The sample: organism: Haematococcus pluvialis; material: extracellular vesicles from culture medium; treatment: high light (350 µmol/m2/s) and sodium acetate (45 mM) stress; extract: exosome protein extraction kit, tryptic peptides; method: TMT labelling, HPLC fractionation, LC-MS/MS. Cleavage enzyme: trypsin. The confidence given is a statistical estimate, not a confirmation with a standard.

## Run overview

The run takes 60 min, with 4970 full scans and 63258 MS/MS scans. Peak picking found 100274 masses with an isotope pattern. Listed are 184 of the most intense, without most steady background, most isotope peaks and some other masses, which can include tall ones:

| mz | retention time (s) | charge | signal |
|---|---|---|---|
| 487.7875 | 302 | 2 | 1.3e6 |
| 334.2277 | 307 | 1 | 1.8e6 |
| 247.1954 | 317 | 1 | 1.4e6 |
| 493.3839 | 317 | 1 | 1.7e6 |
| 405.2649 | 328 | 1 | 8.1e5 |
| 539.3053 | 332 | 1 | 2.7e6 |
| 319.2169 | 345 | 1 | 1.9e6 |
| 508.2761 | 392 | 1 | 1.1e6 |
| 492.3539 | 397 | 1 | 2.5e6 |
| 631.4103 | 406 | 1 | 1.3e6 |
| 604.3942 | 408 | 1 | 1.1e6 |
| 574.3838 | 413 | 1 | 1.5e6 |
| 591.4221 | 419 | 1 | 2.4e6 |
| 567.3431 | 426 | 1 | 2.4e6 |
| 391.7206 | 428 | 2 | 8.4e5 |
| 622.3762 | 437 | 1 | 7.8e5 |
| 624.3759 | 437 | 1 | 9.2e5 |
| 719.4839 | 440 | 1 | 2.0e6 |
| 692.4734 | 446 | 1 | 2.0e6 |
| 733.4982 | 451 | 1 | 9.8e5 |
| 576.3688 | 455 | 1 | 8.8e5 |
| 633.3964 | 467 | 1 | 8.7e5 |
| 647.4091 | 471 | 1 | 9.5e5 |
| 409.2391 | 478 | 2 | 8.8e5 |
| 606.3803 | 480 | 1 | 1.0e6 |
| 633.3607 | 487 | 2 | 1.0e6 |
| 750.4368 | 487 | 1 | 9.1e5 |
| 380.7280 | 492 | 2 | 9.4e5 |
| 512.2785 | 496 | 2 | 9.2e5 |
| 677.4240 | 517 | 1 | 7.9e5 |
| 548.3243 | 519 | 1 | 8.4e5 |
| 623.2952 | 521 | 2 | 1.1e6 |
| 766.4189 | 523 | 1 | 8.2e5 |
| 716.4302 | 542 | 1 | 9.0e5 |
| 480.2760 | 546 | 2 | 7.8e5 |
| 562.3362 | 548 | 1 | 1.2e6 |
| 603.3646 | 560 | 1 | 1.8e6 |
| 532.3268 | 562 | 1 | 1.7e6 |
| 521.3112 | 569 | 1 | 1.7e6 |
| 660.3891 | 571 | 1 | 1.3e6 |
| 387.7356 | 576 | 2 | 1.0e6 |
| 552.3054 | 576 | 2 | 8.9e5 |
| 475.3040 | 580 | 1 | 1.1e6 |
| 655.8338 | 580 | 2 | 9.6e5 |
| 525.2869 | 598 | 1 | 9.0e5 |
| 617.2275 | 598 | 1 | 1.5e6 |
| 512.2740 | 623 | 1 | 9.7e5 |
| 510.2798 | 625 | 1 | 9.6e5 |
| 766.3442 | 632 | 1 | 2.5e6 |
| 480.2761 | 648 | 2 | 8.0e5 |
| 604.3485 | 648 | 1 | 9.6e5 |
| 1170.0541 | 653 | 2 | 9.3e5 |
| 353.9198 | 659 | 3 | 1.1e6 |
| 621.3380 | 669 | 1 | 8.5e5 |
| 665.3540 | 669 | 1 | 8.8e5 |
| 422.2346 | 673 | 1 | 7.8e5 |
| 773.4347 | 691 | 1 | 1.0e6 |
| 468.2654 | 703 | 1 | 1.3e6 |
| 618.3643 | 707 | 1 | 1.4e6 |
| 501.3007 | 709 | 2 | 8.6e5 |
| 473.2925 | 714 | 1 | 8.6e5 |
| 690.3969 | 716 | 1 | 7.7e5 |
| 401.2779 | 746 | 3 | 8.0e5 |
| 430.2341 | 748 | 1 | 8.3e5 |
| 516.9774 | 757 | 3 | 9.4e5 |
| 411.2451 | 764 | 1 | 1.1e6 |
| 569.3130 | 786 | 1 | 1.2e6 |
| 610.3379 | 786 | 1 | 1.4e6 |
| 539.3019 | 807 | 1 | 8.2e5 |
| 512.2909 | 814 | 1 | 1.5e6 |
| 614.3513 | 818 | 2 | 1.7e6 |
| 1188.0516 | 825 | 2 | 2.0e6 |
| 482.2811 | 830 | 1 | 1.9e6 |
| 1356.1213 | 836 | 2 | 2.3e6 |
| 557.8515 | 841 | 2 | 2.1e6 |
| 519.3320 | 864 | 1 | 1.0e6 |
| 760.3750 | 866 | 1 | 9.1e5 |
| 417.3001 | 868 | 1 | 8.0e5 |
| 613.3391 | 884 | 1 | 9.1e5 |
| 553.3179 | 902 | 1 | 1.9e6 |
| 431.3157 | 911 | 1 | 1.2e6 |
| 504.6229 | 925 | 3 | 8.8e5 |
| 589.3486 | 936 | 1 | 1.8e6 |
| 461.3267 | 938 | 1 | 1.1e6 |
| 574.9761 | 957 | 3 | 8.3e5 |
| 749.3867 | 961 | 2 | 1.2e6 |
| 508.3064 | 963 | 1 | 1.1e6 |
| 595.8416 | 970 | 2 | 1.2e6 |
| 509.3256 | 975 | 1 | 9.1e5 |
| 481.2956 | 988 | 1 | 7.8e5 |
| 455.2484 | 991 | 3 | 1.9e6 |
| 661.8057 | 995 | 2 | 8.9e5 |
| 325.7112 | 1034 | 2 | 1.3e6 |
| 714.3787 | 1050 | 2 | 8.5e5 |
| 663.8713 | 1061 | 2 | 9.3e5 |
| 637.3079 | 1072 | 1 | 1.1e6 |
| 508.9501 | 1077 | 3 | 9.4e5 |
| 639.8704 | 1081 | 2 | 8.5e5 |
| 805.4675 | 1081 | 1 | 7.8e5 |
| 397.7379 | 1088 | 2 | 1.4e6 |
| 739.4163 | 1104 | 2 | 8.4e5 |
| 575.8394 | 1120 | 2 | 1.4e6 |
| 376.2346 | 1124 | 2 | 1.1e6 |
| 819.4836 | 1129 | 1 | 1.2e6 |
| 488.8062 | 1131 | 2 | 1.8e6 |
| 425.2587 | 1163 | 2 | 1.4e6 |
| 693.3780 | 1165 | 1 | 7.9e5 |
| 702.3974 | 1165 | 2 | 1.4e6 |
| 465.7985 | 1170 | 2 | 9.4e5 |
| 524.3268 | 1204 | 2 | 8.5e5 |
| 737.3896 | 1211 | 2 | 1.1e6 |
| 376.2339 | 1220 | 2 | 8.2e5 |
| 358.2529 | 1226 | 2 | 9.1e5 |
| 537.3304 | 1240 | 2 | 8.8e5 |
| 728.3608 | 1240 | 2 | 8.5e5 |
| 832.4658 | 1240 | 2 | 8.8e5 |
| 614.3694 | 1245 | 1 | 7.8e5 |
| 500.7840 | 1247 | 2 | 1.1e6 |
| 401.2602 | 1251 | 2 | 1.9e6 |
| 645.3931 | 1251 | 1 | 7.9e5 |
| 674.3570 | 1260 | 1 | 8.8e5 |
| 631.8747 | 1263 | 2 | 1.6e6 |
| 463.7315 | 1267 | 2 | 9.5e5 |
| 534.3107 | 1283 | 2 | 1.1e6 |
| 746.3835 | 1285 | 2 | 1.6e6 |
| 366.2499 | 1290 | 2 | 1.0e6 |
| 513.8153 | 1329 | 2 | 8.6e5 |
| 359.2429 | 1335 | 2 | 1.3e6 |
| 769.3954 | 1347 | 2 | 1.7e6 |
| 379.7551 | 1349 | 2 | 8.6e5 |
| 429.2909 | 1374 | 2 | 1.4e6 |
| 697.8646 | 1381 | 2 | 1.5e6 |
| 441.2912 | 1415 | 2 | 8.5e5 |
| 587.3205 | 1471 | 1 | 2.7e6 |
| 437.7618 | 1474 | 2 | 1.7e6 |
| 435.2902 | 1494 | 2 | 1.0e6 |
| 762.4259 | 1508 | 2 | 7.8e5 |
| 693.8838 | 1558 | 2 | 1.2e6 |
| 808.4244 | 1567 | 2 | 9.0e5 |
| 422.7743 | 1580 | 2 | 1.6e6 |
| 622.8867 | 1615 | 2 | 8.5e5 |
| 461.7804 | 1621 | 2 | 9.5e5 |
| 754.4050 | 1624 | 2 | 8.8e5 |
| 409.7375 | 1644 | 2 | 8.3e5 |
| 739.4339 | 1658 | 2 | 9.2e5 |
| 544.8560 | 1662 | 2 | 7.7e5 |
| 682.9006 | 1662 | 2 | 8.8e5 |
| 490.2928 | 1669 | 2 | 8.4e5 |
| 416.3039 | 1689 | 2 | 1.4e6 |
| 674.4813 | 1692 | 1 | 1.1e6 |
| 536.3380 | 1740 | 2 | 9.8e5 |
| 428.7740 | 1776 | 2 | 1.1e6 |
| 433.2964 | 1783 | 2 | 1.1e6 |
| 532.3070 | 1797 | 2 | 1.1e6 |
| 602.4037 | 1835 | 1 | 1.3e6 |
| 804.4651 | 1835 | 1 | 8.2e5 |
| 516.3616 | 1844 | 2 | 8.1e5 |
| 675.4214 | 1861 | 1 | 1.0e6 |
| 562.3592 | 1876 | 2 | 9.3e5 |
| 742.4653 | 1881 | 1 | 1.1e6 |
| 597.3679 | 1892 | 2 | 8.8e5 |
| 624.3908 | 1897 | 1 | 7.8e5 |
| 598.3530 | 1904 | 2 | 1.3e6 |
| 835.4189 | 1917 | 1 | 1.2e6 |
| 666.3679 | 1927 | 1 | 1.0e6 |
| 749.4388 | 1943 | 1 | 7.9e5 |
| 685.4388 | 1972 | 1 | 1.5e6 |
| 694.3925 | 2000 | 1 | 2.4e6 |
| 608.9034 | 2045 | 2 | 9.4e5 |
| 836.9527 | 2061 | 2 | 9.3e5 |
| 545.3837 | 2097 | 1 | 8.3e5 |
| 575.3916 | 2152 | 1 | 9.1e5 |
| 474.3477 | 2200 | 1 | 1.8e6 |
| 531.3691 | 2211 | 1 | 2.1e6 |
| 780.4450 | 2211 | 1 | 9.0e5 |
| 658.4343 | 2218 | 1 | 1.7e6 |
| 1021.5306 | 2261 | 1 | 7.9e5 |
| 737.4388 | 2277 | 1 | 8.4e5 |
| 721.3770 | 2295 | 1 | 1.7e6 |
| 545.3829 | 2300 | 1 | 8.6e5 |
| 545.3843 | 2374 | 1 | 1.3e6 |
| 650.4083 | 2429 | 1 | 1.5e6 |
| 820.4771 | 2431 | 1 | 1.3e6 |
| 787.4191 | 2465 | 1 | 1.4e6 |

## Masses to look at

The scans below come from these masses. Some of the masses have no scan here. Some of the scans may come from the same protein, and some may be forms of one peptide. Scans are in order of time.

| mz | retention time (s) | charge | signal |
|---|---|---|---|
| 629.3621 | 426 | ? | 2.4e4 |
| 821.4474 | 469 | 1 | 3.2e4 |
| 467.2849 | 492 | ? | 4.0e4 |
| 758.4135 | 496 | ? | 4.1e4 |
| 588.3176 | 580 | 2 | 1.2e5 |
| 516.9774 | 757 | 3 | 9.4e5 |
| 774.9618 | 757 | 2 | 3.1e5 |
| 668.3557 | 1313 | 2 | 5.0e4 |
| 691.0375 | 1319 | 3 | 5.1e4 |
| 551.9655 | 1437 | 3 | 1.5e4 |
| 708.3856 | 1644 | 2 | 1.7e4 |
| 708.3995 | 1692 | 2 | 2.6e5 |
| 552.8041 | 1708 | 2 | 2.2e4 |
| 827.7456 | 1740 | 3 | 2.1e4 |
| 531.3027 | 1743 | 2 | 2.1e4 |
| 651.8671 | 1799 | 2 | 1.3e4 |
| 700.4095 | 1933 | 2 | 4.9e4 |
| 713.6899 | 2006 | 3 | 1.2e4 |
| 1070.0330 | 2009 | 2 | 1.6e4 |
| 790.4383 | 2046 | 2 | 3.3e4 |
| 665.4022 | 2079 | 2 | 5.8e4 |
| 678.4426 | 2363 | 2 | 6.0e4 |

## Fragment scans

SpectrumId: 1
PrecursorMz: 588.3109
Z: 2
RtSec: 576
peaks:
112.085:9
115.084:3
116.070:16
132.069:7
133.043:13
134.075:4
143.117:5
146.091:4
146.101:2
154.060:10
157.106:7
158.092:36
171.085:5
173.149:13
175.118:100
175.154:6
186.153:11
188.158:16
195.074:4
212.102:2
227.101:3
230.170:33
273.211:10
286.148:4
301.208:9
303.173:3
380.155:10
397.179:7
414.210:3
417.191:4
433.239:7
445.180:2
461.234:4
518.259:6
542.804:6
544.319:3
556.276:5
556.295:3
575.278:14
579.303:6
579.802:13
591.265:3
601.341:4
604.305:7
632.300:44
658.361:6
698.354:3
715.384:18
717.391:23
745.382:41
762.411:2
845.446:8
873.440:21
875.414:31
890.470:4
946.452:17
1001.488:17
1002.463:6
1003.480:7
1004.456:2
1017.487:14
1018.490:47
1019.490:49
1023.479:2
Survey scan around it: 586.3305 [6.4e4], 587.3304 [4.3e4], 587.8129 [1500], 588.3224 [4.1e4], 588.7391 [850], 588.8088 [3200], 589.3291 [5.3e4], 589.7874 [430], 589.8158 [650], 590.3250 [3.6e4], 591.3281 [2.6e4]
Candidates, best first:
1. (+229.16)-AC(+57.02)GGGIQQR (99%)
Source protein: SRCR domain-containing protein (HaLaN_16110, A0A699ZAM3, Haematococcus lacustris)
Annotation: {"112.085": "immonium R-NH3", "133.043": "immonium C(cam)", "157.106": "y1-H2O", "158.092": "y1-NH3", "175.118": "y1", "230.170": "whole tag", "273.211": "a1", "286.148": "y2-NH3", "301.208": "b1", "303.173": "y2", "414.210": "y3-NH3", "433.239": "a2", "461.234": "b2", "518.259": "b3", "544.319": "y4", "575.278": "b4", "579.303": "precursor-H2O^2", "579.802": "precursor-NH3^2", "601.341": "y5", "604.305": "a5", "632.300": "b5", "658.361": "y6", "698.354": "y7-NH3", "715.384": "y7", "717.391": "a6", "745.382": "b6", "845.446": "a7", "873.440": "b7", "875.414": "y8", "1001.488": "b8"}

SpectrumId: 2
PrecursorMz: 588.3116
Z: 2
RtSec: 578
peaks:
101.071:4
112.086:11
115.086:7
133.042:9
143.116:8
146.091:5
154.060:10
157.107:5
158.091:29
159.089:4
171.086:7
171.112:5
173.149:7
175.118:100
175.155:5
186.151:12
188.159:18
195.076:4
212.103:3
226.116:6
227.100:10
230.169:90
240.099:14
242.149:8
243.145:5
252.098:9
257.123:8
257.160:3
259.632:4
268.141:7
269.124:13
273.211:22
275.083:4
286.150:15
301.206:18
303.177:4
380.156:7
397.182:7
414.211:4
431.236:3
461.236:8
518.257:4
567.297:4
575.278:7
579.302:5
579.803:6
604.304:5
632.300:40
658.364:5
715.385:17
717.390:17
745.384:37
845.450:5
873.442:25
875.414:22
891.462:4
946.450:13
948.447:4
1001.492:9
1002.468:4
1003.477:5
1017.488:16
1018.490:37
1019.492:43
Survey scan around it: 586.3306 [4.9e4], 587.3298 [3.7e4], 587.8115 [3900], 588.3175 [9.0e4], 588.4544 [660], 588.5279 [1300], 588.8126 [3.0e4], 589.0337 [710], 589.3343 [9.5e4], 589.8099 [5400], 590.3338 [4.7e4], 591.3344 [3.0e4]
Same precursor as scan 1 and at about the same time. Shared peaks include that scan's b6, b7, b8, y1, y2, y6, y7 and y8.
Candidates, best first:
1. (+229.16)-AC(+57.02)GGGIQQR (99%)
Source protein: SRCR domain-containing protein (HaLaN_16110, A0A699ZAM3, Haematococcus lacustris)
Annotation: {"101.071": "immonium Q", "112.086": "immonium R-NH3", "133.042": "immonium C(cam)", "143.116": "internal-GI-CO", "157.107": "y1-H2O", "158.091": "y1-NH3", "171.112": "internal-GI", "175.118": "y1", "230.169": "whole tag", "242.149": "internal-IQ", "257.123": "internal-QQ", "273.211": "a1", "286.150": "y2-NH3", "301.206": "b1", "303.177": "y2", "414.211": "y3-NH3", "431.236": "y3", "461.236": "b2", "518.257": "b3", "575.278": "b4", "579.302": "precursor-H2O^2", "579.803": "precursor-NH3^2", "604.304": "a5", "632.300": "b5", "658.364": "y6", "715.385": "y7", "717.390": "a6", "745.384": "b6", "845.450": "a7", "873.442": "b7", "875.414": "y8", "1001.492": "b8"}

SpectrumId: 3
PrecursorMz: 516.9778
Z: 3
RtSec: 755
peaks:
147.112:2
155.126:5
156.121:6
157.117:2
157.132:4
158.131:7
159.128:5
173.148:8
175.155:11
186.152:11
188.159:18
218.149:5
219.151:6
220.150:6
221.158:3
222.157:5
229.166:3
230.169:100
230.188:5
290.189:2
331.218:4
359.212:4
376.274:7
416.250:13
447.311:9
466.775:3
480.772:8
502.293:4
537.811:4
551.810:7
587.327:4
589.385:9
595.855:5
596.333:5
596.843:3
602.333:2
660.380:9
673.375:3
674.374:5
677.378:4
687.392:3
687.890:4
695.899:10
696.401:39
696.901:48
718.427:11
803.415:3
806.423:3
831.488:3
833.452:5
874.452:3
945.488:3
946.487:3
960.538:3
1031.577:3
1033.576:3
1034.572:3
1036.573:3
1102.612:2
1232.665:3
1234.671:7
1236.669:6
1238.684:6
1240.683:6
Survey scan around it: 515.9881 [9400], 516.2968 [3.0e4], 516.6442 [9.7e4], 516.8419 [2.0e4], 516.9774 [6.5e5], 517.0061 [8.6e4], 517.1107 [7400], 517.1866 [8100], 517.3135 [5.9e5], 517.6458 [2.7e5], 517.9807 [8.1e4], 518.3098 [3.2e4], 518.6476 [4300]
Candidates, best first:
1. (+229.16)-EK(+229.16)DEAAAK(+229.16) (99%)
Source protein: Mitochondrial carrier protein (HaLaN_15380, A0A699ZI74, Haematococcus lacustris)
Annotation: {"230.169": "whole tag", "331.218": "a1", "359.212": "b1", "376.274": "y1", "416.250": "b3^2", "447.311": "y2", "480.772": "b4^2", "551.810": "b6^2", "587.327": "b7^2", "589.385": "y4", "595.855": "y7^2", "718.427": "y5", "831.488": "b3", "833.452": "y6", "960.538": "b4", "1031.577": "b5", "1102.612": "b6"}

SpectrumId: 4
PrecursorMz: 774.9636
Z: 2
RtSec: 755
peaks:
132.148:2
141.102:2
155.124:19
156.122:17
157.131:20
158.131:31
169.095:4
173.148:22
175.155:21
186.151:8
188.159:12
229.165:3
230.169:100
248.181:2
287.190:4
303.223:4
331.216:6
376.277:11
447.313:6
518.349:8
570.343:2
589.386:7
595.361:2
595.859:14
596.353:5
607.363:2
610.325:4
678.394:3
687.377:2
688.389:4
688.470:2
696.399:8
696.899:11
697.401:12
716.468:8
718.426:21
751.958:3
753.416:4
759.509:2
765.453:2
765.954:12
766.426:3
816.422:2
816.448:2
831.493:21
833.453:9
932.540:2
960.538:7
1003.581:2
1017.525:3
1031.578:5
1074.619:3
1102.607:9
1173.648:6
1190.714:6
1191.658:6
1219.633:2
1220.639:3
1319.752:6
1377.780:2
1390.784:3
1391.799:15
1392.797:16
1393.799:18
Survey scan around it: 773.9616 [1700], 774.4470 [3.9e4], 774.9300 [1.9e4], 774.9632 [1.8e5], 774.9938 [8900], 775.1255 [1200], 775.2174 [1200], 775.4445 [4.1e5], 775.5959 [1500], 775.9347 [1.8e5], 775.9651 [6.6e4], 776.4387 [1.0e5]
The same neutral mass as scan 3, at another charge and at about the same time. The peaks in common include scan 3's b5, b6, y1, y2, y4, y5, y6 and y7^2.
Candidates, best first:
1. (+229.16)-EK(+229.16)DEAAAK(+229.16) (99%)
Source protein: Mitochondrial carrier protein (HaLaN_15380, A0A699ZI74, Haematococcus lacustris)
Annotation: {"230.169": "whole tag", "331.216": "a1", "376.277": "y1", "447.313": "y2", "518.349": "y3", "589.386": "y4", "595.859": "y7^2", "688.470": "a2", "716.468": "b2", "718.426": "y5", "765.954": "precursor-H2O^2", "816.422": "y6-NH3", "831.493": "b3", "833.453": "y6", "932.540": "a4", "960.538": "b4", "1003.581": "a5", "1031.578": "b5", "1074.619": "a6", "1102.607": "b6", "1173.648": "b7", "1190.714": "y7"}

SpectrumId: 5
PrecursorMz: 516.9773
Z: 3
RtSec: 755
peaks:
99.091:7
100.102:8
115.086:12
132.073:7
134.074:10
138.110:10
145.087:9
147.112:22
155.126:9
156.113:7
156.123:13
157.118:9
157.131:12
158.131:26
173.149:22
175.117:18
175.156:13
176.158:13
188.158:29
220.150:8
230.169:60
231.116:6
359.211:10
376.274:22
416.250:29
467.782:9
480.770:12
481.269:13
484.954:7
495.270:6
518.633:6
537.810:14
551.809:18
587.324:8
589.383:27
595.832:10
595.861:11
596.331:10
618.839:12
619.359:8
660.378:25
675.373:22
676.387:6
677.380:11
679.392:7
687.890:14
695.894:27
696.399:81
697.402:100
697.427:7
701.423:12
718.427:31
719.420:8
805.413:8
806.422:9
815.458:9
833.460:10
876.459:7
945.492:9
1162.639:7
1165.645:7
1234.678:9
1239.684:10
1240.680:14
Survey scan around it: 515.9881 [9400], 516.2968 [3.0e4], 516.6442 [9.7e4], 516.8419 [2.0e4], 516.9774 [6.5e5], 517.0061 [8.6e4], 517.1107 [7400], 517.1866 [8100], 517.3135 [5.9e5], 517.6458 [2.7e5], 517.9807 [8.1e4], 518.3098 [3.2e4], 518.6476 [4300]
Same precursor as scan 3 and at about the same time. The peaks in common include scan 3's b4^2, b6^2, b7^2, y1, y4, y5, y6 and y7^2.
Candidates, best first:
1. (+229.16)-EK(+229.16)DEAAAK(+229.16) (99%)
Source protein: Mitochondrial carrier protein (HaLaN_15380, A0A699ZI74, Haematococcus lacustris)
Annotation: {"230.169": "whole tag", "359.211": "b1", "376.274": "y1", "416.250": "b3^2", "480.770": "b4^2", "481.269": "b4^2 isotope", "551.809": "b6^2", "587.324": "b7^2", "589.383": "y4", "595.861": "y7^2", "718.427": "y5", "833.460": "y6"}

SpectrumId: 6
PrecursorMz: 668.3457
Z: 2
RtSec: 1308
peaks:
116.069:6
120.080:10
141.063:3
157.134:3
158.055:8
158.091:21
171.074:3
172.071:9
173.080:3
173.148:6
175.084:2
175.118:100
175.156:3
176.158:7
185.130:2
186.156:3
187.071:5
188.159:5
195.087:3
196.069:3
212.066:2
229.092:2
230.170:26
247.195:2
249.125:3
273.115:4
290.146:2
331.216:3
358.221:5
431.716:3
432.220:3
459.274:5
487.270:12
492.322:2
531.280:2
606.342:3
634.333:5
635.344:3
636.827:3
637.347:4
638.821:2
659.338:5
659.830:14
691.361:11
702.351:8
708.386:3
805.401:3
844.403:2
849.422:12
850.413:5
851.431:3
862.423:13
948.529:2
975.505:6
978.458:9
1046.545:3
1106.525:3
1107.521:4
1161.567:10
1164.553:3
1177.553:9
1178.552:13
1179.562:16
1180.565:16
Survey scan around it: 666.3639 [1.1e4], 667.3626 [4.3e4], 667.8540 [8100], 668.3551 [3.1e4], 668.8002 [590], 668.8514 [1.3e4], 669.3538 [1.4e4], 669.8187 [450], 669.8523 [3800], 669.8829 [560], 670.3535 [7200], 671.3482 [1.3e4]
Candidates, best first:
1. (+229.16)-QEFGNGLADR (99%)
Source protein: Uncharacterized protein (HaLaN_03893, A0A699YRI5, Haematococcus lacustris)
Annotation: {"120.080": "immonium F", "158.091": "y1-NH3", "172.071": "internal-GN", "175.118": "y1", "187.071": "internal-AD", "229.092": "internal-GNG", "230.170": "whole tag", "273.115": "y2-NH3", "290.146": "y2", "459.274": "a2", "487.270": "b2", "531.280": "y5", "606.342": "a3", "634.333": "b3", "659.338": "precursor-H2O^2", "659.830": "precursor-NH3^2", "691.361": "b4", "702.351": "y7", "805.401": "b5", "844.403": "b6-H2O", "849.422": "y8", "862.423": "b6", "975.505": "b7", "978.458": "y9", "1046.545": "b8", "1161.567": "b9"}

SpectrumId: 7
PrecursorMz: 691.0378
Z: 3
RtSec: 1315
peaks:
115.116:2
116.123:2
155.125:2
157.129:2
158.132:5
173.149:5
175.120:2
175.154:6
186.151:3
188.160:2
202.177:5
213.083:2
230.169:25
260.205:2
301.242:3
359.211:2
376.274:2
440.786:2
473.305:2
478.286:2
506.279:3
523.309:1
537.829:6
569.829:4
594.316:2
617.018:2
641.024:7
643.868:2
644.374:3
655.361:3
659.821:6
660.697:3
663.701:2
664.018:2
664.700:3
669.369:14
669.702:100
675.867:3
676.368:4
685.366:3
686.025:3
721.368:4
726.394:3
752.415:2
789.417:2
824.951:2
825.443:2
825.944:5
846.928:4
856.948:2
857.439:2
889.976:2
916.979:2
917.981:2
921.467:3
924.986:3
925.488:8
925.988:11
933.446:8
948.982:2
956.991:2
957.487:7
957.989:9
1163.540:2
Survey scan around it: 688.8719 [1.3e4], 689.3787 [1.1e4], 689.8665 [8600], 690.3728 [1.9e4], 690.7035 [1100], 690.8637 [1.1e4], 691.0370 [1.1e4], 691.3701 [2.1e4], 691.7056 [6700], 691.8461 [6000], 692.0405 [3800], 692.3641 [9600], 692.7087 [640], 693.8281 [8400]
Candidates, best first:
1. (+229.16)-EFNTPDEEM(+15.99)K(+229.16)K(+229.16) (90%)
Source protein: TOG domain-containing protein (HaLaN_06016, A0A699YKQ6, Haematococcus lacustris)
Annotation: {"230.169": "whole tag", "359.211": "b1", "376.274": "y1", "440.786": "y3^2", "478.286": "a2", "506.279": "b2", "537.829": "y5-CH4SO^2", "569.829": "y5^2", "643.868": "y7-CH4SO^2", "644.374": "y7-CH4SO^2 isotope", "669.702": "precursor-CH4SO^3", "675.867": "y7^2", "676.368": "y7^2 isotope", "685.366": "precursor-NH3^3", "721.368": "b4", "726.394": "y8^2", "824.951": "y10-CH4SO^2", "856.948": "y10^2", "933.446": "b6"}

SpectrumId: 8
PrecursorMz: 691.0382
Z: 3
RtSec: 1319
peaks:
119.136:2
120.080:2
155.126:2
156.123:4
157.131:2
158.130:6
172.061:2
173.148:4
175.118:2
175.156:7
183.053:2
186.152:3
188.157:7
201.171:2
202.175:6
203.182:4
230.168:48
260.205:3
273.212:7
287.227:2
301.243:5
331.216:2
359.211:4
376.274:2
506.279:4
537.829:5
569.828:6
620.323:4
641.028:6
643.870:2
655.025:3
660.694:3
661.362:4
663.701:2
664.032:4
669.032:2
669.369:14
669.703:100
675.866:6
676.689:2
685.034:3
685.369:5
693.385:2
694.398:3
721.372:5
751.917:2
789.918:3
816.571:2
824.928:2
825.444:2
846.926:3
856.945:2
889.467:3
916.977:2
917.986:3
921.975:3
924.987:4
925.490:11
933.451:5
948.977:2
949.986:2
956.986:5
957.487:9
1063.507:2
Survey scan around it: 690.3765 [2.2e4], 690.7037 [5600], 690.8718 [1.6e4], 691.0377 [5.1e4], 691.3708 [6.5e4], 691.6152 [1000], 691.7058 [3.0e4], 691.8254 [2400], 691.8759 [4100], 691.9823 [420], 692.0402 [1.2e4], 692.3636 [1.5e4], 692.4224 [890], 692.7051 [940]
The same precursor as scan 7 and at about the same time. Shared peaks include that scan's b1, b2, b4, b6, y1, y5^2, y7^2 and y10^2.
Candidates, best first:
1. (+229.16)-EFNTPDEEM(+15.99)K(+229.16)K(+229.16) (90%)
Source protein: TOG domain-containing protein (HaLaN_06016, A0A699YKQ6, Haematococcus lacustris)
Annotation: {"120.080": "immonium F", "230.168": "whole tag", "331.216": "a1", "359.211": "b1", "376.274": "y1", "506.279": "b2", "537.829": "y5-CH4SO^2", "569.828": "y5^2", "620.323": "b3", "643.870": "y7-CH4SO^2", "669.703": "precursor-CH4SO^3", "675.866": "y7^2", "685.034": "precursor-H2O^3", "685.369": "precursor-H2O^3 isotope", "721.372": "b4", "816.571": "y3-CH4SO", "856.945": "y10^2", "933.451": "b6"}

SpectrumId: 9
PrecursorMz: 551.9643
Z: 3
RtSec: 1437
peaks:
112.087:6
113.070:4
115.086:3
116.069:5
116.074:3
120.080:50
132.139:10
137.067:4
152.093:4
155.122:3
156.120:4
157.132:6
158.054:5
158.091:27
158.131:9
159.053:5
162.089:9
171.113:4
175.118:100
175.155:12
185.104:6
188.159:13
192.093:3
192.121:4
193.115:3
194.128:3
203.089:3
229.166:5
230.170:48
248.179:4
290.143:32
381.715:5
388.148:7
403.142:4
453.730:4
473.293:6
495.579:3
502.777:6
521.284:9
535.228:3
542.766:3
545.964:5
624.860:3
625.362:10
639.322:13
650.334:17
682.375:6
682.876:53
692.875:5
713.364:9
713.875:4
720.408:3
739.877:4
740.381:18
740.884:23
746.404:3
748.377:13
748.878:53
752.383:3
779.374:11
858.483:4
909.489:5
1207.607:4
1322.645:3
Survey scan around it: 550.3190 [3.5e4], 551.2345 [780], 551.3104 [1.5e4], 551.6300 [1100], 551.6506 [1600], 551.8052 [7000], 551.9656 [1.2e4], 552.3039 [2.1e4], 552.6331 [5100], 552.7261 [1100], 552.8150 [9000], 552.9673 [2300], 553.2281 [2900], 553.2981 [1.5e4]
Candidates, best first:
1. (+229.16)-FGSEELK(+229.16)DDR (99%)
Source protein: DUF1232 domain-containing protein (HaLaN_23345, A0A699ZTW8, Haematococcus lacustris)
Annotation: {"112.087": "immonium R-NH3", "120.080": "immonium F", "158.091": "y1-NH3", "175.118": "y1", "203.089": "y3^2", "230.170": "whole tag", "290.143": "y2", "381.715": "y4^2", "388.148": "y3-NH3", "403.142": "internal-GSEE", "502.777": "y6^2", "521.284": "b3", "545.964": "precursor-H2O^3", "625.362": "b7^2", "639.322": "y9^2", "650.334": "b4", "682.876": "b8^2", "740.381": "b9^2", "740.884": "b9^2 isotope", "779.374": "b5", "858.483": "y5-NH3"}

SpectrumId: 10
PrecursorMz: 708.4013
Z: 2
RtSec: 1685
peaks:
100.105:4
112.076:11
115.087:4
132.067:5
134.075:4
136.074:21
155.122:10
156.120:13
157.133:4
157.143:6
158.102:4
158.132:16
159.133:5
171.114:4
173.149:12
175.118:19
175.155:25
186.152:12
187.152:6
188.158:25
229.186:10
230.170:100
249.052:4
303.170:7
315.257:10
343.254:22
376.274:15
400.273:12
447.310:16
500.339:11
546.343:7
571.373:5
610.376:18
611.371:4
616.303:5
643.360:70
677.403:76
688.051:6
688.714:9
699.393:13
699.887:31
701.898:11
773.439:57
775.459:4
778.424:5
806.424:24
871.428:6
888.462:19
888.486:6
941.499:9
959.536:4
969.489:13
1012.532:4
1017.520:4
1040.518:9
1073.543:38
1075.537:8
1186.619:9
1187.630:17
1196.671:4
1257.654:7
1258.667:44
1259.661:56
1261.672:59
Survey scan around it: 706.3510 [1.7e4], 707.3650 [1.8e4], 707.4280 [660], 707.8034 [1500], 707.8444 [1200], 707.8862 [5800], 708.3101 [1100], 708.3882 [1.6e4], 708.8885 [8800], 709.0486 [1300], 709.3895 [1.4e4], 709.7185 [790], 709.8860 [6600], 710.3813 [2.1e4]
Candidates, best first:
1. (+229.16)-LGQDYYAK(+229.16) (99%)
Source protein: Mitochondrial carrier protein (HaLaN_15380, A0A699ZI74, Haematococcus lacustris)
Annotation: {"136.074": "immonium Y", "230.170": "whole tag", "315.257": "a1", "343.254": "b1", "376.274": "y1", "400.273": "b2", "447.310": "y2", "500.339": "a3", "610.376": "y3", "643.360": "b4", "699.393": "precursor-H2O^2", "699.887": "precursor-NH3^2", "773.439": "y4", "778.424": "a5", "806.424": "b5", "871.428": "y5-NH3", "888.462": "y5", "969.489": "b6", "1012.532": "a7", "1040.518": "b7", "1073.543": "y7"}

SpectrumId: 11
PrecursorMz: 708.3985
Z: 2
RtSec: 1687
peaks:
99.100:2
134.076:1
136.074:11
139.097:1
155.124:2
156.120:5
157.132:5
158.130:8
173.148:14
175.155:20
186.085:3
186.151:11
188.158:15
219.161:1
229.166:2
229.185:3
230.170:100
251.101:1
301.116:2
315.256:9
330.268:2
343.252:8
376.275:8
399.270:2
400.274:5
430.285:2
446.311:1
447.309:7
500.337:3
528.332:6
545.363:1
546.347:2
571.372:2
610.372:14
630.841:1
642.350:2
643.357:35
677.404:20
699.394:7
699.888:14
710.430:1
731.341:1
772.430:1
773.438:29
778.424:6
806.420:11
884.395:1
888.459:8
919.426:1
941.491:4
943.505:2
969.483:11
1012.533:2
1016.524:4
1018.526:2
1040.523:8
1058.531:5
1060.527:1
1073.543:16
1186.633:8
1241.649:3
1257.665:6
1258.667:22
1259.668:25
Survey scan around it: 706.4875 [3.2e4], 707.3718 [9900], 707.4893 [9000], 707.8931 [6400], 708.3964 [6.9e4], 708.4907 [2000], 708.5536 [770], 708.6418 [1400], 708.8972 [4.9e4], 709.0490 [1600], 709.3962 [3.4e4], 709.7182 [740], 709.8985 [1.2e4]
The same precursor as scan 10 and at about the same time. Recurring here: that scan's b6, b7, y1, y2, y3, y4, y5 and y7.
Candidates, best first:
1. (+229.16)-LGQDYYAK(+229.16) (99%)
Source protein: Mitochondrial carrier protein (HaLaN_15380, A0A699ZI74, Haematococcus lacustris)
Annotation: {"136.074": "immonium Y", "230.170": "whole tag", "315.256": "a1", "343.252": "b1", "376.275": "y1", "400.274": "b2", "430.285": "y2-NH3", "447.309": "y2", "500.337": "a3", "528.332": "b3", "610.372": "y3", "643.357": "b4", "699.394": "precursor-H2O^2", "699.888": "precursor-NH3^2", "773.438": "y4", "778.424": "a5", "806.420": "b5", "888.459": "y5", "941.491": "a6", "969.483": "b6", "1016.524": "y6", "1040.523": "b7", "1073.543": "y7"}

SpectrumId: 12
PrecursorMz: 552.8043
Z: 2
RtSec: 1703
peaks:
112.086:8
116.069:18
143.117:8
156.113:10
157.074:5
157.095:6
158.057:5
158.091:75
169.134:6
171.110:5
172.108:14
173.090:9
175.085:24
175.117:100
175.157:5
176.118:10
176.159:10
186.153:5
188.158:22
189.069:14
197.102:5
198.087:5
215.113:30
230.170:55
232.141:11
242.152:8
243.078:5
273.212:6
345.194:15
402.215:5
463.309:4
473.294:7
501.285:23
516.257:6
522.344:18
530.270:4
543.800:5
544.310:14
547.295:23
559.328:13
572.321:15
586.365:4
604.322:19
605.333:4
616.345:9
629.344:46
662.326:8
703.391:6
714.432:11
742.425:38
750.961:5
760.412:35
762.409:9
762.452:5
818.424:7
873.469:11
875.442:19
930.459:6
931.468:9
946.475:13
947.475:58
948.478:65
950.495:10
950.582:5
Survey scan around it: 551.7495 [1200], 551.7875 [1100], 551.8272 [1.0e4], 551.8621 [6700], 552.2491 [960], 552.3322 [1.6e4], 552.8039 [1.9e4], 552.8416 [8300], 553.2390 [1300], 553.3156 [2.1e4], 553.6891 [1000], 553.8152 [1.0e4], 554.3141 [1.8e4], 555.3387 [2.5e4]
Candidates, best first:
1. (+229.16)-DGVAGLMGR (99%)
Source protein: Mitochondrial carrier protein (HaLaN_15380, A0A699ZI74, Haematococcus lacustris)
Annotation: {"112.086": "immonium R-NH3", "157.095": "internal-GV", "158.091": "y1-NH3", "175.117": "y1", "189.069": "internal-MG", "215.113": "y2-NH3", "230.170": "whole tag", "232.141": "y2", "242.152": "internal-AGL", "345.194": "b1", "402.215": "b2", "473.294": "a3", "501.285": "b3", "516.257": "y5-NH3", "543.800": "precursor-H2O^2", "572.321": "b4", "604.322": "y6", "629.344": "b5", "703.391": "y7", "714.432": "a6", "742.425": "b6", "760.412": "y8", "873.469": "b7"}

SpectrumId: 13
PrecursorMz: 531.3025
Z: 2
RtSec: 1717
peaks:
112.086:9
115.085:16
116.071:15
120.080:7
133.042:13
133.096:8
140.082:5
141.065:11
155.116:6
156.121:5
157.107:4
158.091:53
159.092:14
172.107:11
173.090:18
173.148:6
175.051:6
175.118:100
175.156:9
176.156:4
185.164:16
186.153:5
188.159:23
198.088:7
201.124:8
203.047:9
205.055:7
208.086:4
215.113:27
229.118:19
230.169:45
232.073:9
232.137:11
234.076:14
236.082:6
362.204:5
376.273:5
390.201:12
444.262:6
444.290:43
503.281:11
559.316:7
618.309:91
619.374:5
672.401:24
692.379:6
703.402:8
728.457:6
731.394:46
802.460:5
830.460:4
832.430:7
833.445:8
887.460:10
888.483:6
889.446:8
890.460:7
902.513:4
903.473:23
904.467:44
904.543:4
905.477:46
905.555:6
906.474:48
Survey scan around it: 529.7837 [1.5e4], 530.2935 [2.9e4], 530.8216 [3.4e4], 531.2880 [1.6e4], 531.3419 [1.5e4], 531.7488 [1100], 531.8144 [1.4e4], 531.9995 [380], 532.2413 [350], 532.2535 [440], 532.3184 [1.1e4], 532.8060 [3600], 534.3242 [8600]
Candidates, best first:
1. (+229.16)-C(+57.02)IDLVGR (50%)
2. (+229.16)-C(+57.02)LDLVGR (50%)
Leucine and isoleucine cannot be told apart here.
Source protein: TOG domain-containing protein (HaLaN_06016, A0A699YKQ6, Haematococcus lacustris)
Annotation for the first candidate: {"112.086": "immonium R-NH3", "133.042": "immonium C(cam)", "157.107": "y1-H2O", "158.091": "y1-NH3", "175.118": "y1", "201.124": "internal-ID-CO", "215.113": "y2-NH3", "229.118": "internal-ID", "230.169": "whole tag", "232.137": "y2", "362.204": "a1", "390.201": "b1", "444.290": "y4", "503.281": "b2", "559.316": "y5", "618.309": "b3", "672.401": "y6", "703.402": "a4", "731.394": "b4", "802.460": "a5", "830.460": "b5"}

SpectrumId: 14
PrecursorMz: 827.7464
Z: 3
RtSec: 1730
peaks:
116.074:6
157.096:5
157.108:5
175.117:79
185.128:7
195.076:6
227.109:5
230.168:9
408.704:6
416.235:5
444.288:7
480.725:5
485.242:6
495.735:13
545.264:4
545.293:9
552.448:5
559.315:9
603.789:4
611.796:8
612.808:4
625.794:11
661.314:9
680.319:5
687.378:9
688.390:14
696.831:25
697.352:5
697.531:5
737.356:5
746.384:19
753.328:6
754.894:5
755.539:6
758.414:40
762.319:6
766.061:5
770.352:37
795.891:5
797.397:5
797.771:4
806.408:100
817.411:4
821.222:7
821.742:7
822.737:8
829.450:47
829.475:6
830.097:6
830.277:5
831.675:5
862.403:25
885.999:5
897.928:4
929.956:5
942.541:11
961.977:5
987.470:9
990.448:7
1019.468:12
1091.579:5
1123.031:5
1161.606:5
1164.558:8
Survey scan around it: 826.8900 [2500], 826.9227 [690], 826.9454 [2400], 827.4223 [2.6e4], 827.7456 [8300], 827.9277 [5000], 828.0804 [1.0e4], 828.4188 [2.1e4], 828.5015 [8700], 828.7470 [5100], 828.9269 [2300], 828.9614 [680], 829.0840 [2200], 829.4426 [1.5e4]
Candidates, best first:
1. (+229.16)-ADRDESSPYAAM(+15.99)LAAQDVAVR (99%)
Source protein: Ribosomal protein (HaLaN_06553, A0A699Z6L1, Haematococcus lacustris)
Annotation: {"157.108": "y1-H2O", "175.117": "y1", "185.128": "internal-LA", "230.168": "whole tag", "408.704": "b5^2", "416.235": "b2", "444.288": "y4", "495.735": "b7^2", "545.293": "y10^2", "559.315": "y5", "625.794": "b9^2", "661.314": "b10^2", "687.378": "y6", "696.831": "b11^2", "746.384": "y14^2", "758.414": "y7", "770.352": "b12^2", "806.408": "precursor-CH4SO^3", "821.742": "precursor-H2O^3", "829.450": "y8", "862.403": "b14^2", "897.928": "b15^2", "942.541": "y9", "1019.468": "b17^2"}

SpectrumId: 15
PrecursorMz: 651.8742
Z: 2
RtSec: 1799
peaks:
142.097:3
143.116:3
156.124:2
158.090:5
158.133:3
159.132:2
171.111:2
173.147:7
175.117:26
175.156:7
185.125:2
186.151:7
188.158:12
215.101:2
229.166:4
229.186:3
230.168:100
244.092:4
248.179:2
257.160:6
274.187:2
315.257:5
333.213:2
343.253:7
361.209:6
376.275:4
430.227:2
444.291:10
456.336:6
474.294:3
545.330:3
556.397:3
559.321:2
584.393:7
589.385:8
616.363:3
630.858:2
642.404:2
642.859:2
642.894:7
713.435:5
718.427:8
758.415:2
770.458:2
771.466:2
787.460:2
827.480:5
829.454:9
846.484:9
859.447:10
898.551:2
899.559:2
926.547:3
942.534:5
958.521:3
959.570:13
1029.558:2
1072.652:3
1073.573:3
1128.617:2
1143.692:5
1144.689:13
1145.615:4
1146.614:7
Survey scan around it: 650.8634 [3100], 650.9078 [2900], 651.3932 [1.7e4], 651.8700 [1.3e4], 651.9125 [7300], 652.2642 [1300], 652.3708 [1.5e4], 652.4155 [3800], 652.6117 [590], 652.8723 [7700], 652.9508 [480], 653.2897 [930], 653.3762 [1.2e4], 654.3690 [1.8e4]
Compared with scan 14, this peptide measures about 1178.48 Da lighter. Shared peaks include scan 14's y1, y4, y5, y7, y8 and y9.
Candidates, best first:
1. (+229.16)-MLAAQDVAVR (99%)
Source protein: Ribosomal protein (HaLaN_06553, A0A699Z6L1, Haematococcus lacustris)
Annotation: {"158.090": "y1-NH3", "175.117": "y1", "230.168": "whole tag", "257.160": "y2-NH3", "274.187": "y2", "333.213": "a1", "361.209": "b1", "444.291": "y4", "474.294": "b2", "545.330": "b3", "559.321": "y5", "616.363": "b4", "642.859": "precursor-H2O^2", "758.415": "y7", "829.454": "y8", "859.447": "b6", "942.534": "y9", "958.521": "b7", "1029.558": "b8", "1128.617": "b9"}

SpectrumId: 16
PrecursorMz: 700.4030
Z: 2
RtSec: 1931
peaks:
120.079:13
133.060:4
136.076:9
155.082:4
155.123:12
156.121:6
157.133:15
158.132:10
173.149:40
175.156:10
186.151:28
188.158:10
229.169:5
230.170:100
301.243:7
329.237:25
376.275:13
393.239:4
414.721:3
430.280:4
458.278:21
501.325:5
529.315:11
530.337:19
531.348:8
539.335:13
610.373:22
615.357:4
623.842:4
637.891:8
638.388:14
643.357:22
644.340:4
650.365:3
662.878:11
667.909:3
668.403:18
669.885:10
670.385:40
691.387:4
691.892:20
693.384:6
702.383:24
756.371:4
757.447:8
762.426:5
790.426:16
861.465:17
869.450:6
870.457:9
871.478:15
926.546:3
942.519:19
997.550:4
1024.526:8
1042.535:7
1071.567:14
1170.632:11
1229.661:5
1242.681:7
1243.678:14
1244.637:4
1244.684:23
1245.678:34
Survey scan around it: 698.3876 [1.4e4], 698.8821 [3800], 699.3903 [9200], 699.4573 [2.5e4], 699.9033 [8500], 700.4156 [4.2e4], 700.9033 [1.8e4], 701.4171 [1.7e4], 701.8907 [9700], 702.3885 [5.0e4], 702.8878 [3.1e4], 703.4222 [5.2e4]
Candidates, best first:
1. (+229.16)-VEANFAYK(+229.16) (99%)
Source protein: ATP synthase epsilon chain, chloroplastic (atpE, A0A0S2IDF9, Haematococcus lacustris)
Annotation: {"120.079": "immonium F", "136.076": "immonium Y", "230.170": "whole tag", "301.243": "a1", "329.237": "b1", "376.275": "y1", "430.280": "a2", "458.278": "b2", "501.325": "a3", "529.315": "b3", "539.335": "y2", "610.373": "y3", "643.357": "b4", "691.387": "precursor-H2O^2", "691.892": "precursor-NH3^2", "757.447": "y4", "762.426": "a5", "790.426": "b5", "861.465": "b6", "871.478": "y5", "942.519": "y6", "1024.526": "b7", "1071.567": "y7"}

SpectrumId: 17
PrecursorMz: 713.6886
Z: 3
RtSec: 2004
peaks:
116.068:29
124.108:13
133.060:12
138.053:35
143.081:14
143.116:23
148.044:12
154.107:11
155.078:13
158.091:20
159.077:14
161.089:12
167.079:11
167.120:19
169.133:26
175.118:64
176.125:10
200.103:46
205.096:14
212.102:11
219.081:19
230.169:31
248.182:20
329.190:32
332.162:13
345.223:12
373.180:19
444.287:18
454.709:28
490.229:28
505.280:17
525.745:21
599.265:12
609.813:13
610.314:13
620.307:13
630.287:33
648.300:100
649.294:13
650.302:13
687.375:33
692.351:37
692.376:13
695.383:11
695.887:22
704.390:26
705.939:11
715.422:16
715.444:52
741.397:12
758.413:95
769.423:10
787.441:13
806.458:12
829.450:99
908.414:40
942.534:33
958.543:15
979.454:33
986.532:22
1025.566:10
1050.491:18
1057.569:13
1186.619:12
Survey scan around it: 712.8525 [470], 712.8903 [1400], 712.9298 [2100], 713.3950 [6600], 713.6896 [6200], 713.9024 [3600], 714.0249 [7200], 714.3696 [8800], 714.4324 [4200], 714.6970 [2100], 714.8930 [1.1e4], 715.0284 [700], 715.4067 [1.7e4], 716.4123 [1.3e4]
Relative to scan 14, the neutral mass is about 342.17 Da lighter. The peaks in common include that scan's y1, y4, y6, y7, y8 and y9.
Candidates, best first:
1. (+229.16)-DESSPYAAM(+15.99)LAAQDVAVR (99%)
Source protein: Ribosomal protein (HaLaN_06553, A0A699Z6L1, Haematococcus lacustris)
Annotation: {"158.091": "y1-NH3", "175.118": "y1", "230.169": "whole tag", "332.162": "internal-PYA", "345.223": "y3", "444.287": "y4", "620.307": "a4", "630.287": "b4-H2O", "648.300": "b4", "687.375": "y6", "692.351": "precursor-CH4SO^3", "758.413": "y7", "829.450": "y8", "908.414": "b6", "942.534": "y9", "979.454": "b7", "1025.566": "y10-CH4SO", "1050.491": "b8"}

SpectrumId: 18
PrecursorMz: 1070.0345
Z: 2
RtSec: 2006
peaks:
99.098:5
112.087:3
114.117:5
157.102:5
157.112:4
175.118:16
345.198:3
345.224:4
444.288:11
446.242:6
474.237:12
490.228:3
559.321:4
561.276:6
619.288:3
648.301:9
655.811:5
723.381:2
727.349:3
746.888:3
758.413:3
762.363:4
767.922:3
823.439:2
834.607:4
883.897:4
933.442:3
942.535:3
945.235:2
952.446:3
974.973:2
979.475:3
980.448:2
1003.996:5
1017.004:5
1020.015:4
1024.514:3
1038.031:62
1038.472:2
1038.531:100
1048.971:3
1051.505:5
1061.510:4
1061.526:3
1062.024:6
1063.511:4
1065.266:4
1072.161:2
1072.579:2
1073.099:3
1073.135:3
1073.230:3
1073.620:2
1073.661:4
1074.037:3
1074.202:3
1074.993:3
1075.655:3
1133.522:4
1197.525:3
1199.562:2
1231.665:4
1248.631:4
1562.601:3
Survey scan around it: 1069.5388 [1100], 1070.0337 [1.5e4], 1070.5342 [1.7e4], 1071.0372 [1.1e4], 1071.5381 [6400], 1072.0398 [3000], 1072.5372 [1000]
The same neutral mass as scan 17, at another charge and at about the same time. Shared peaks include that scan's b4, b7, y1, y3, y4, y7 and y9.
Candidates, best first:
1. (+229.16)-DESSPYAAM(+15.99)LAAQDVAVR (99%)
Source protein: Ribosomal protein (HaLaN_06553, A0A699Z6L1, Haematococcus lacustris)
Annotation: {"112.087": "immonium R-NH3", "175.118": "y1", "345.198": "b1", "345.224": "y3", "444.288": "y4", "446.242": "a2", "474.237": "b2", "559.321": "y5", "561.276": "b3", "648.301": "b4", "727.349": "b5-H2O", "758.413": "y7", "942.535": "y9", "979.475": "b7", "1038.031": "precursor-CH4SO^2", "1038.531": "precursor-CH4SO^2 isotope", "1061.526": "precursor-NH3^2", "1133.522": "b9-CH4SO", "1197.525": "b9", "1231.665": "y12"}

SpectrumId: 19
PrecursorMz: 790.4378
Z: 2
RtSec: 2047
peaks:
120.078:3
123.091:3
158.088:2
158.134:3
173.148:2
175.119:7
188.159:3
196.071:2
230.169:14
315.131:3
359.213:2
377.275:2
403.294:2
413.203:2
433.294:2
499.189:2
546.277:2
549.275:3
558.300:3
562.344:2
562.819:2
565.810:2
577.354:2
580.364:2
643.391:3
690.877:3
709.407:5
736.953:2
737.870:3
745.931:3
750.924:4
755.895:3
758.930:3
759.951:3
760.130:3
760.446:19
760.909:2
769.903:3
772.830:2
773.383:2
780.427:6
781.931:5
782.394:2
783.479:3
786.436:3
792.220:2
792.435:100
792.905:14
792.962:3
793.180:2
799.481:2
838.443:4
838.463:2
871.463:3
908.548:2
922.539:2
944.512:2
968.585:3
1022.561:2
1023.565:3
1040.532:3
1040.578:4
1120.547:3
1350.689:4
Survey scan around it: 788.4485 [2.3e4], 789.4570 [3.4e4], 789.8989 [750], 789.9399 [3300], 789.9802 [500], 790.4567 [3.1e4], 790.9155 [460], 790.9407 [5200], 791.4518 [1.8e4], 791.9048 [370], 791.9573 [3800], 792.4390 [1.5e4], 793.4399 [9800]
Candidates, best first:
1. (+229.16)-EQAIAEFEGK(+229.16) (90%)
Source protein: Helicase C-terminal domain-containing protein (HaLaN_25391, A0A699ZWQ3, Haematococcus lacustris)
Annotation: {"120.078": "immonium F", "230.169": "whole tag", "359.213": "b1", "433.294": "y2", "558.300": "b3", "562.344": "y3", "709.407": "y4", "781.931": "precursor-NH3^2", "838.443": "y5", "871.463": "b6", "1022.561": "y7"}

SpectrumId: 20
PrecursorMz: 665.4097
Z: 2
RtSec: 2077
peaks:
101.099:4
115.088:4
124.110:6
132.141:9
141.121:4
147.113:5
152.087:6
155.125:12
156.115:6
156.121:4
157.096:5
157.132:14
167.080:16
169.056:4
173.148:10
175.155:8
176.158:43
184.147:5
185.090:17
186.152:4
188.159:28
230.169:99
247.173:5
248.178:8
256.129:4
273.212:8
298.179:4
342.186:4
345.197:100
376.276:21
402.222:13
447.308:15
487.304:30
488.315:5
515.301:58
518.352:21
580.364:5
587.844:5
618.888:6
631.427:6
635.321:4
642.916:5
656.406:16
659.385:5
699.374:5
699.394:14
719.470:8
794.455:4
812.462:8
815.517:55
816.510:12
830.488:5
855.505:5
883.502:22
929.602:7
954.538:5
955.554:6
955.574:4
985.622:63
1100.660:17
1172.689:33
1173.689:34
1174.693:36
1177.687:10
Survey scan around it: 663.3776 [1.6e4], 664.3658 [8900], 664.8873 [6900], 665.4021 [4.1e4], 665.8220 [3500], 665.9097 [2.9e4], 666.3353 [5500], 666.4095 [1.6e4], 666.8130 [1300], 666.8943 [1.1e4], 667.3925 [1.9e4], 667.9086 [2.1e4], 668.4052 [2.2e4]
Candidates, best first:
1. (+229.16)-N(+0.98)GLPSLAAK(+229.16) (99%)
Source protein: Mitochondrial carrier protein (HaLaN_15380, A0A699ZI74, Haematococcus lacustris)
Annotation: {"157.096": "internal-PS-CO", "167.080": "internal-PS-H2O", "185.090": "internal-PS", "230.169": "whole tag", "345.197": "b1", "376.276": "y1", "402.222": "b2", "447.308": "y2", "487.304": "a3", "515.301": "b3", "518.352": "y3", "631.427": "y4", "656.406": "precursor-H2O^2", "699.394": "b5", "794.455": "b6-H2O", "812.462": "b6", "815.517": "y6", "883.502": "b7", "954.538": "b8", "985.622": "y8"}

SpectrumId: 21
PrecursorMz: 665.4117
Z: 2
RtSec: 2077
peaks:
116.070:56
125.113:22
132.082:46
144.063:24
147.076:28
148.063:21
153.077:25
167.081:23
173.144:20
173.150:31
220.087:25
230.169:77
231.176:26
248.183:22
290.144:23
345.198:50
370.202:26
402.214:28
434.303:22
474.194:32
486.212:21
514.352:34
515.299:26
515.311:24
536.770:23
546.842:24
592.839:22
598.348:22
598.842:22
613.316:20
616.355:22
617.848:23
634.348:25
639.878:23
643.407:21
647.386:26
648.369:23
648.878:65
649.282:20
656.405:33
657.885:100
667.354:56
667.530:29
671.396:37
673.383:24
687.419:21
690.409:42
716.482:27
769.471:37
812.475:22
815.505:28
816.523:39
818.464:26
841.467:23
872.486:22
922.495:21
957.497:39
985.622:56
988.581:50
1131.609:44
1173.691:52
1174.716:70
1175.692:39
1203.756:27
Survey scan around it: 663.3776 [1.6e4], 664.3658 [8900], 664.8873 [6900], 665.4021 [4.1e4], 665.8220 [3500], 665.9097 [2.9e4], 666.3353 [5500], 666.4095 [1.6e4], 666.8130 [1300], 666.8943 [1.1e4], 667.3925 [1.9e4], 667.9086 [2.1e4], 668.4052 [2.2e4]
The same neutral mass and time as scan 20, whose b2, b3, b6, y6 and y8 recur. So this is probably the same peptide, though this scan can't settle it alone.
Candidates, best first: unidentified

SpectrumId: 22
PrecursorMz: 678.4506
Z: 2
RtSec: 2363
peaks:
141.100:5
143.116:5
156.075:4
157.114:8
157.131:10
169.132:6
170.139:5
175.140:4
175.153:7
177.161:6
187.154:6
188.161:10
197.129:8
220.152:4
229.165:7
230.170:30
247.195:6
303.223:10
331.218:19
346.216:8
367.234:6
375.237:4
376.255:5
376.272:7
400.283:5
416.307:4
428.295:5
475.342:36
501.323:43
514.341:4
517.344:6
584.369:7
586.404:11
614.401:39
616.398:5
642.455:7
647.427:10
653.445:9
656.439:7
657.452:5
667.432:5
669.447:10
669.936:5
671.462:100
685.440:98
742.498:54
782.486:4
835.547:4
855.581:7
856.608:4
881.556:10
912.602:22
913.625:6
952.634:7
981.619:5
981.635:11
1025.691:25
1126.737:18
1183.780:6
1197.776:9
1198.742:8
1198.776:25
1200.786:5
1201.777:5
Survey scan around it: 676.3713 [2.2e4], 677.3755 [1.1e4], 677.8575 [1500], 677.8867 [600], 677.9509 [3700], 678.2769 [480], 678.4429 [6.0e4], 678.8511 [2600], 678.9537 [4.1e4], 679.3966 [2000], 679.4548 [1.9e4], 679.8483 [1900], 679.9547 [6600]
Candidates, best first:
1. (+229.16)-TLGIAPVVK(+229.16) (99%)
Source protein: RRM domain-containing protein (HaLaN_22077, A0A699ZXE2, Haematococcus lacustris)
Annotation: {"169.132": "internal-PV-CO", "197.129": "internal-PV", "230.170": "whole tag", "303.223": "a1", "331.218": "b1", "367.234": "internal-APVV", "376.272": "y1", "416.307": "a2", "428.295": "y6^2", "475.342": "y2", "501.323": "b3", "614.401": "b4", "667.432": "b5-H2O", "669.447": "precursor-H2O^2", "669.936": "precursor-NH3^2", "671.462": "y4", "685.440": "b5", "742.498": "y5", "782.486": "b6", "855.581": "y6", "881.556": "b7", "912.602": "y7", "1025.691": "y8"}

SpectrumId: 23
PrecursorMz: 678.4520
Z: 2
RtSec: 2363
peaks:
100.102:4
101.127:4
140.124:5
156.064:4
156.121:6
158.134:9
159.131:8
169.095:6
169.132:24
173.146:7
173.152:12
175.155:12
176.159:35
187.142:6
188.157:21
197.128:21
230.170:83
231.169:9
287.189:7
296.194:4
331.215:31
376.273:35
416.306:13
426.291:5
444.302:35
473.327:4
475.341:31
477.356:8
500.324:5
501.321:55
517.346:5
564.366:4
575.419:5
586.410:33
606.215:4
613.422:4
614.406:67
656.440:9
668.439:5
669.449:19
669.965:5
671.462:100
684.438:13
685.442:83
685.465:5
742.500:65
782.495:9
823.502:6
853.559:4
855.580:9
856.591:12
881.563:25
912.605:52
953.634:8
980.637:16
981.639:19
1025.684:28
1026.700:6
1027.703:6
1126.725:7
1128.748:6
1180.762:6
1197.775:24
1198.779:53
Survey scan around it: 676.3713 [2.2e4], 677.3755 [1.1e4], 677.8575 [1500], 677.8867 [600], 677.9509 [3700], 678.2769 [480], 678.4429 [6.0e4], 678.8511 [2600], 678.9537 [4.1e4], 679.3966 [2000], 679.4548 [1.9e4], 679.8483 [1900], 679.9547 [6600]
The same precursor as scan 22 and at about the same time. Shared peaks include that scan's b7, y1, y2, y4, y5, y6, y7 and y8.
Candidates, best first:
1. (+229.16)-TLGIAPVVK(+229.16) (99%)
Source protein: RRM domain-containing protein (HaLaN_22077, A0A699ZXE2, Haematococcus lacustris)
Annotation: {"169.095": "internal-AP", "169.132": "internal-PV-CO", "197.128": "internal-PV", "230.170": "whole tag", "296.194": "internal-PVV", "331.215": "b1", "376.273": "y1", "416.306": "a2", "426.291": "b2-H2O", "444.302": "b2", "473.327": "a3", "475.341": "y2", "501.321": "b3", "586.410": "a4", "614.406": "b4", "669.449": "precursor-H2O^2", "671.462": "y4", "685.442": "b5", "742.500": "y5", "782.495": "b6", "855.580": "y6", "881.563": "b7", "912.605": "y7", "980.637": "b8", "981.639": "b8 isotope", "1025.684": "y8"}

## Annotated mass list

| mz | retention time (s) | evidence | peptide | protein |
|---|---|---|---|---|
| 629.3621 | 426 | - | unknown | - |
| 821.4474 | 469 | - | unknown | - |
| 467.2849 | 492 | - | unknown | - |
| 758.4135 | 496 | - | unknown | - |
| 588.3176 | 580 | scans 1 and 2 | (+229.16)-AC(+57.02)GGGIQQR | SRCR domain-containing protein (A0A699ZAM3) |
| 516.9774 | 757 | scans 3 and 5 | (+229.16)-EK(+229.16)DEAAAK(+229.16) | Mitochondrial carrier protein (A0A699ZI74) |
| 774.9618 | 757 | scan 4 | (+229.16)-EK(+229.16)DEAAAK(+229.16) | Mitochondrial carrier protein (A0A699ZI74) |
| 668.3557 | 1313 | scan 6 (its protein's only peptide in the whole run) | (+229.16)-QEFGNGLADR | Uncharacterized protein (A0A699YRI5) (rests on one peptide) |
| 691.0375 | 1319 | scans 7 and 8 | (+229.16)-EFNTPDEEM(+15.99)K(+229.16)K(+229.16) | TOG domain-containing protein (A0A699YKQ6) |
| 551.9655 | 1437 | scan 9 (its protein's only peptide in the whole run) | (+229.16)-FGSEELK(+229.16)DDR | DUF1232 domain-containing protein (A0A699ZTW8) (rests on one peptide) |
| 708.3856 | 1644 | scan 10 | (+229.16)-LGQDYYAK(+229.16) | Mitochondrial carrier protein (A0A699ZI74) |
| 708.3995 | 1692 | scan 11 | (+229.16)-LGQDYYAK(+229.16) | Mitochondrial carrier protein (A0A699ZI74) |
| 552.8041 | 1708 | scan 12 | (+229.16)-DGVAGLMGR | Mitochondrial carrier protein (A0A699ZI74) |
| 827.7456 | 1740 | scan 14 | (+229.16)-ADRDESSPYAAM(+15.99)LAAQDVAVR | Ribosomal protein (A0A699Z6L1) |
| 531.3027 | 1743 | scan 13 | (+229.16)-C(+57.02)IDLVGR (I or L uncertain) | TOG domain-containing protein (A0A699YKQ6) |
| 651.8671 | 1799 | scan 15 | (+229.16)-MLAAQDVAVR | Ribosomal protein (A0A699Z6L1) |
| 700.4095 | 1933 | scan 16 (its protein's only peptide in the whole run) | (+229.16)-VEANFAYK(+229.16) | atpE (rests on one peptide) |
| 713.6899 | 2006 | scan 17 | (+229.16)-DESSPYAAM(+15.99)LAAQDVAVR | Ribosomal protein (A0A699Z6L1) |
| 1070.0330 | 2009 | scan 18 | (+229.16)-DESSPYAAM(+15.99)LAAQDVAVR | Ribosomal protein (A0A699Z6L1) |
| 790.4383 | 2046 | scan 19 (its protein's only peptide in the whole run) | (+229.16)-EQAIAEFEGK(+229.16) | Helicase C-terminal domain-containing protein (A0A699ZWQ3) (rests on one peptide) |
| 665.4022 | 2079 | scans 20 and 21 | (+229.16)-N(+0.98)GLPSLAAK(+229.16) | Mitochondrial carrier protein (A0A699ZI74) |
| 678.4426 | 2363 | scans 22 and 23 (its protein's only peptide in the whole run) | (+229.16)-TLGIAPVVK(+229.16) | RRM domain-containing protein (A0A699ZXE2) (rests on one peptide) |

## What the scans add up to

- Scans 3, 4, 5, 10, 11, 12 and 20: 4 peptides of Mitochondrial carrier protein (HaLaN_15380, A0A699ZI74, Haematococcus lacustris). These scans cover residues 148-156, 252-260, 282-289 and 291-298 of its 320 residues.
- Scans 7, 8 and 13: 2 peptides of TOG domain-containing protein (HaLaN_06016, A0A699YKQ6, Haematococcus lacustris). These scans cover residues 207-217 and 467-473 of its 725 residues.
- Scans 14, 15, 17 and 18: 3 peptides of Ribosomal protein (HaLaN_06553, A0A699Z6L1, Haematococcus lacustris). These scans cover residues 62-82 of its 155 residues.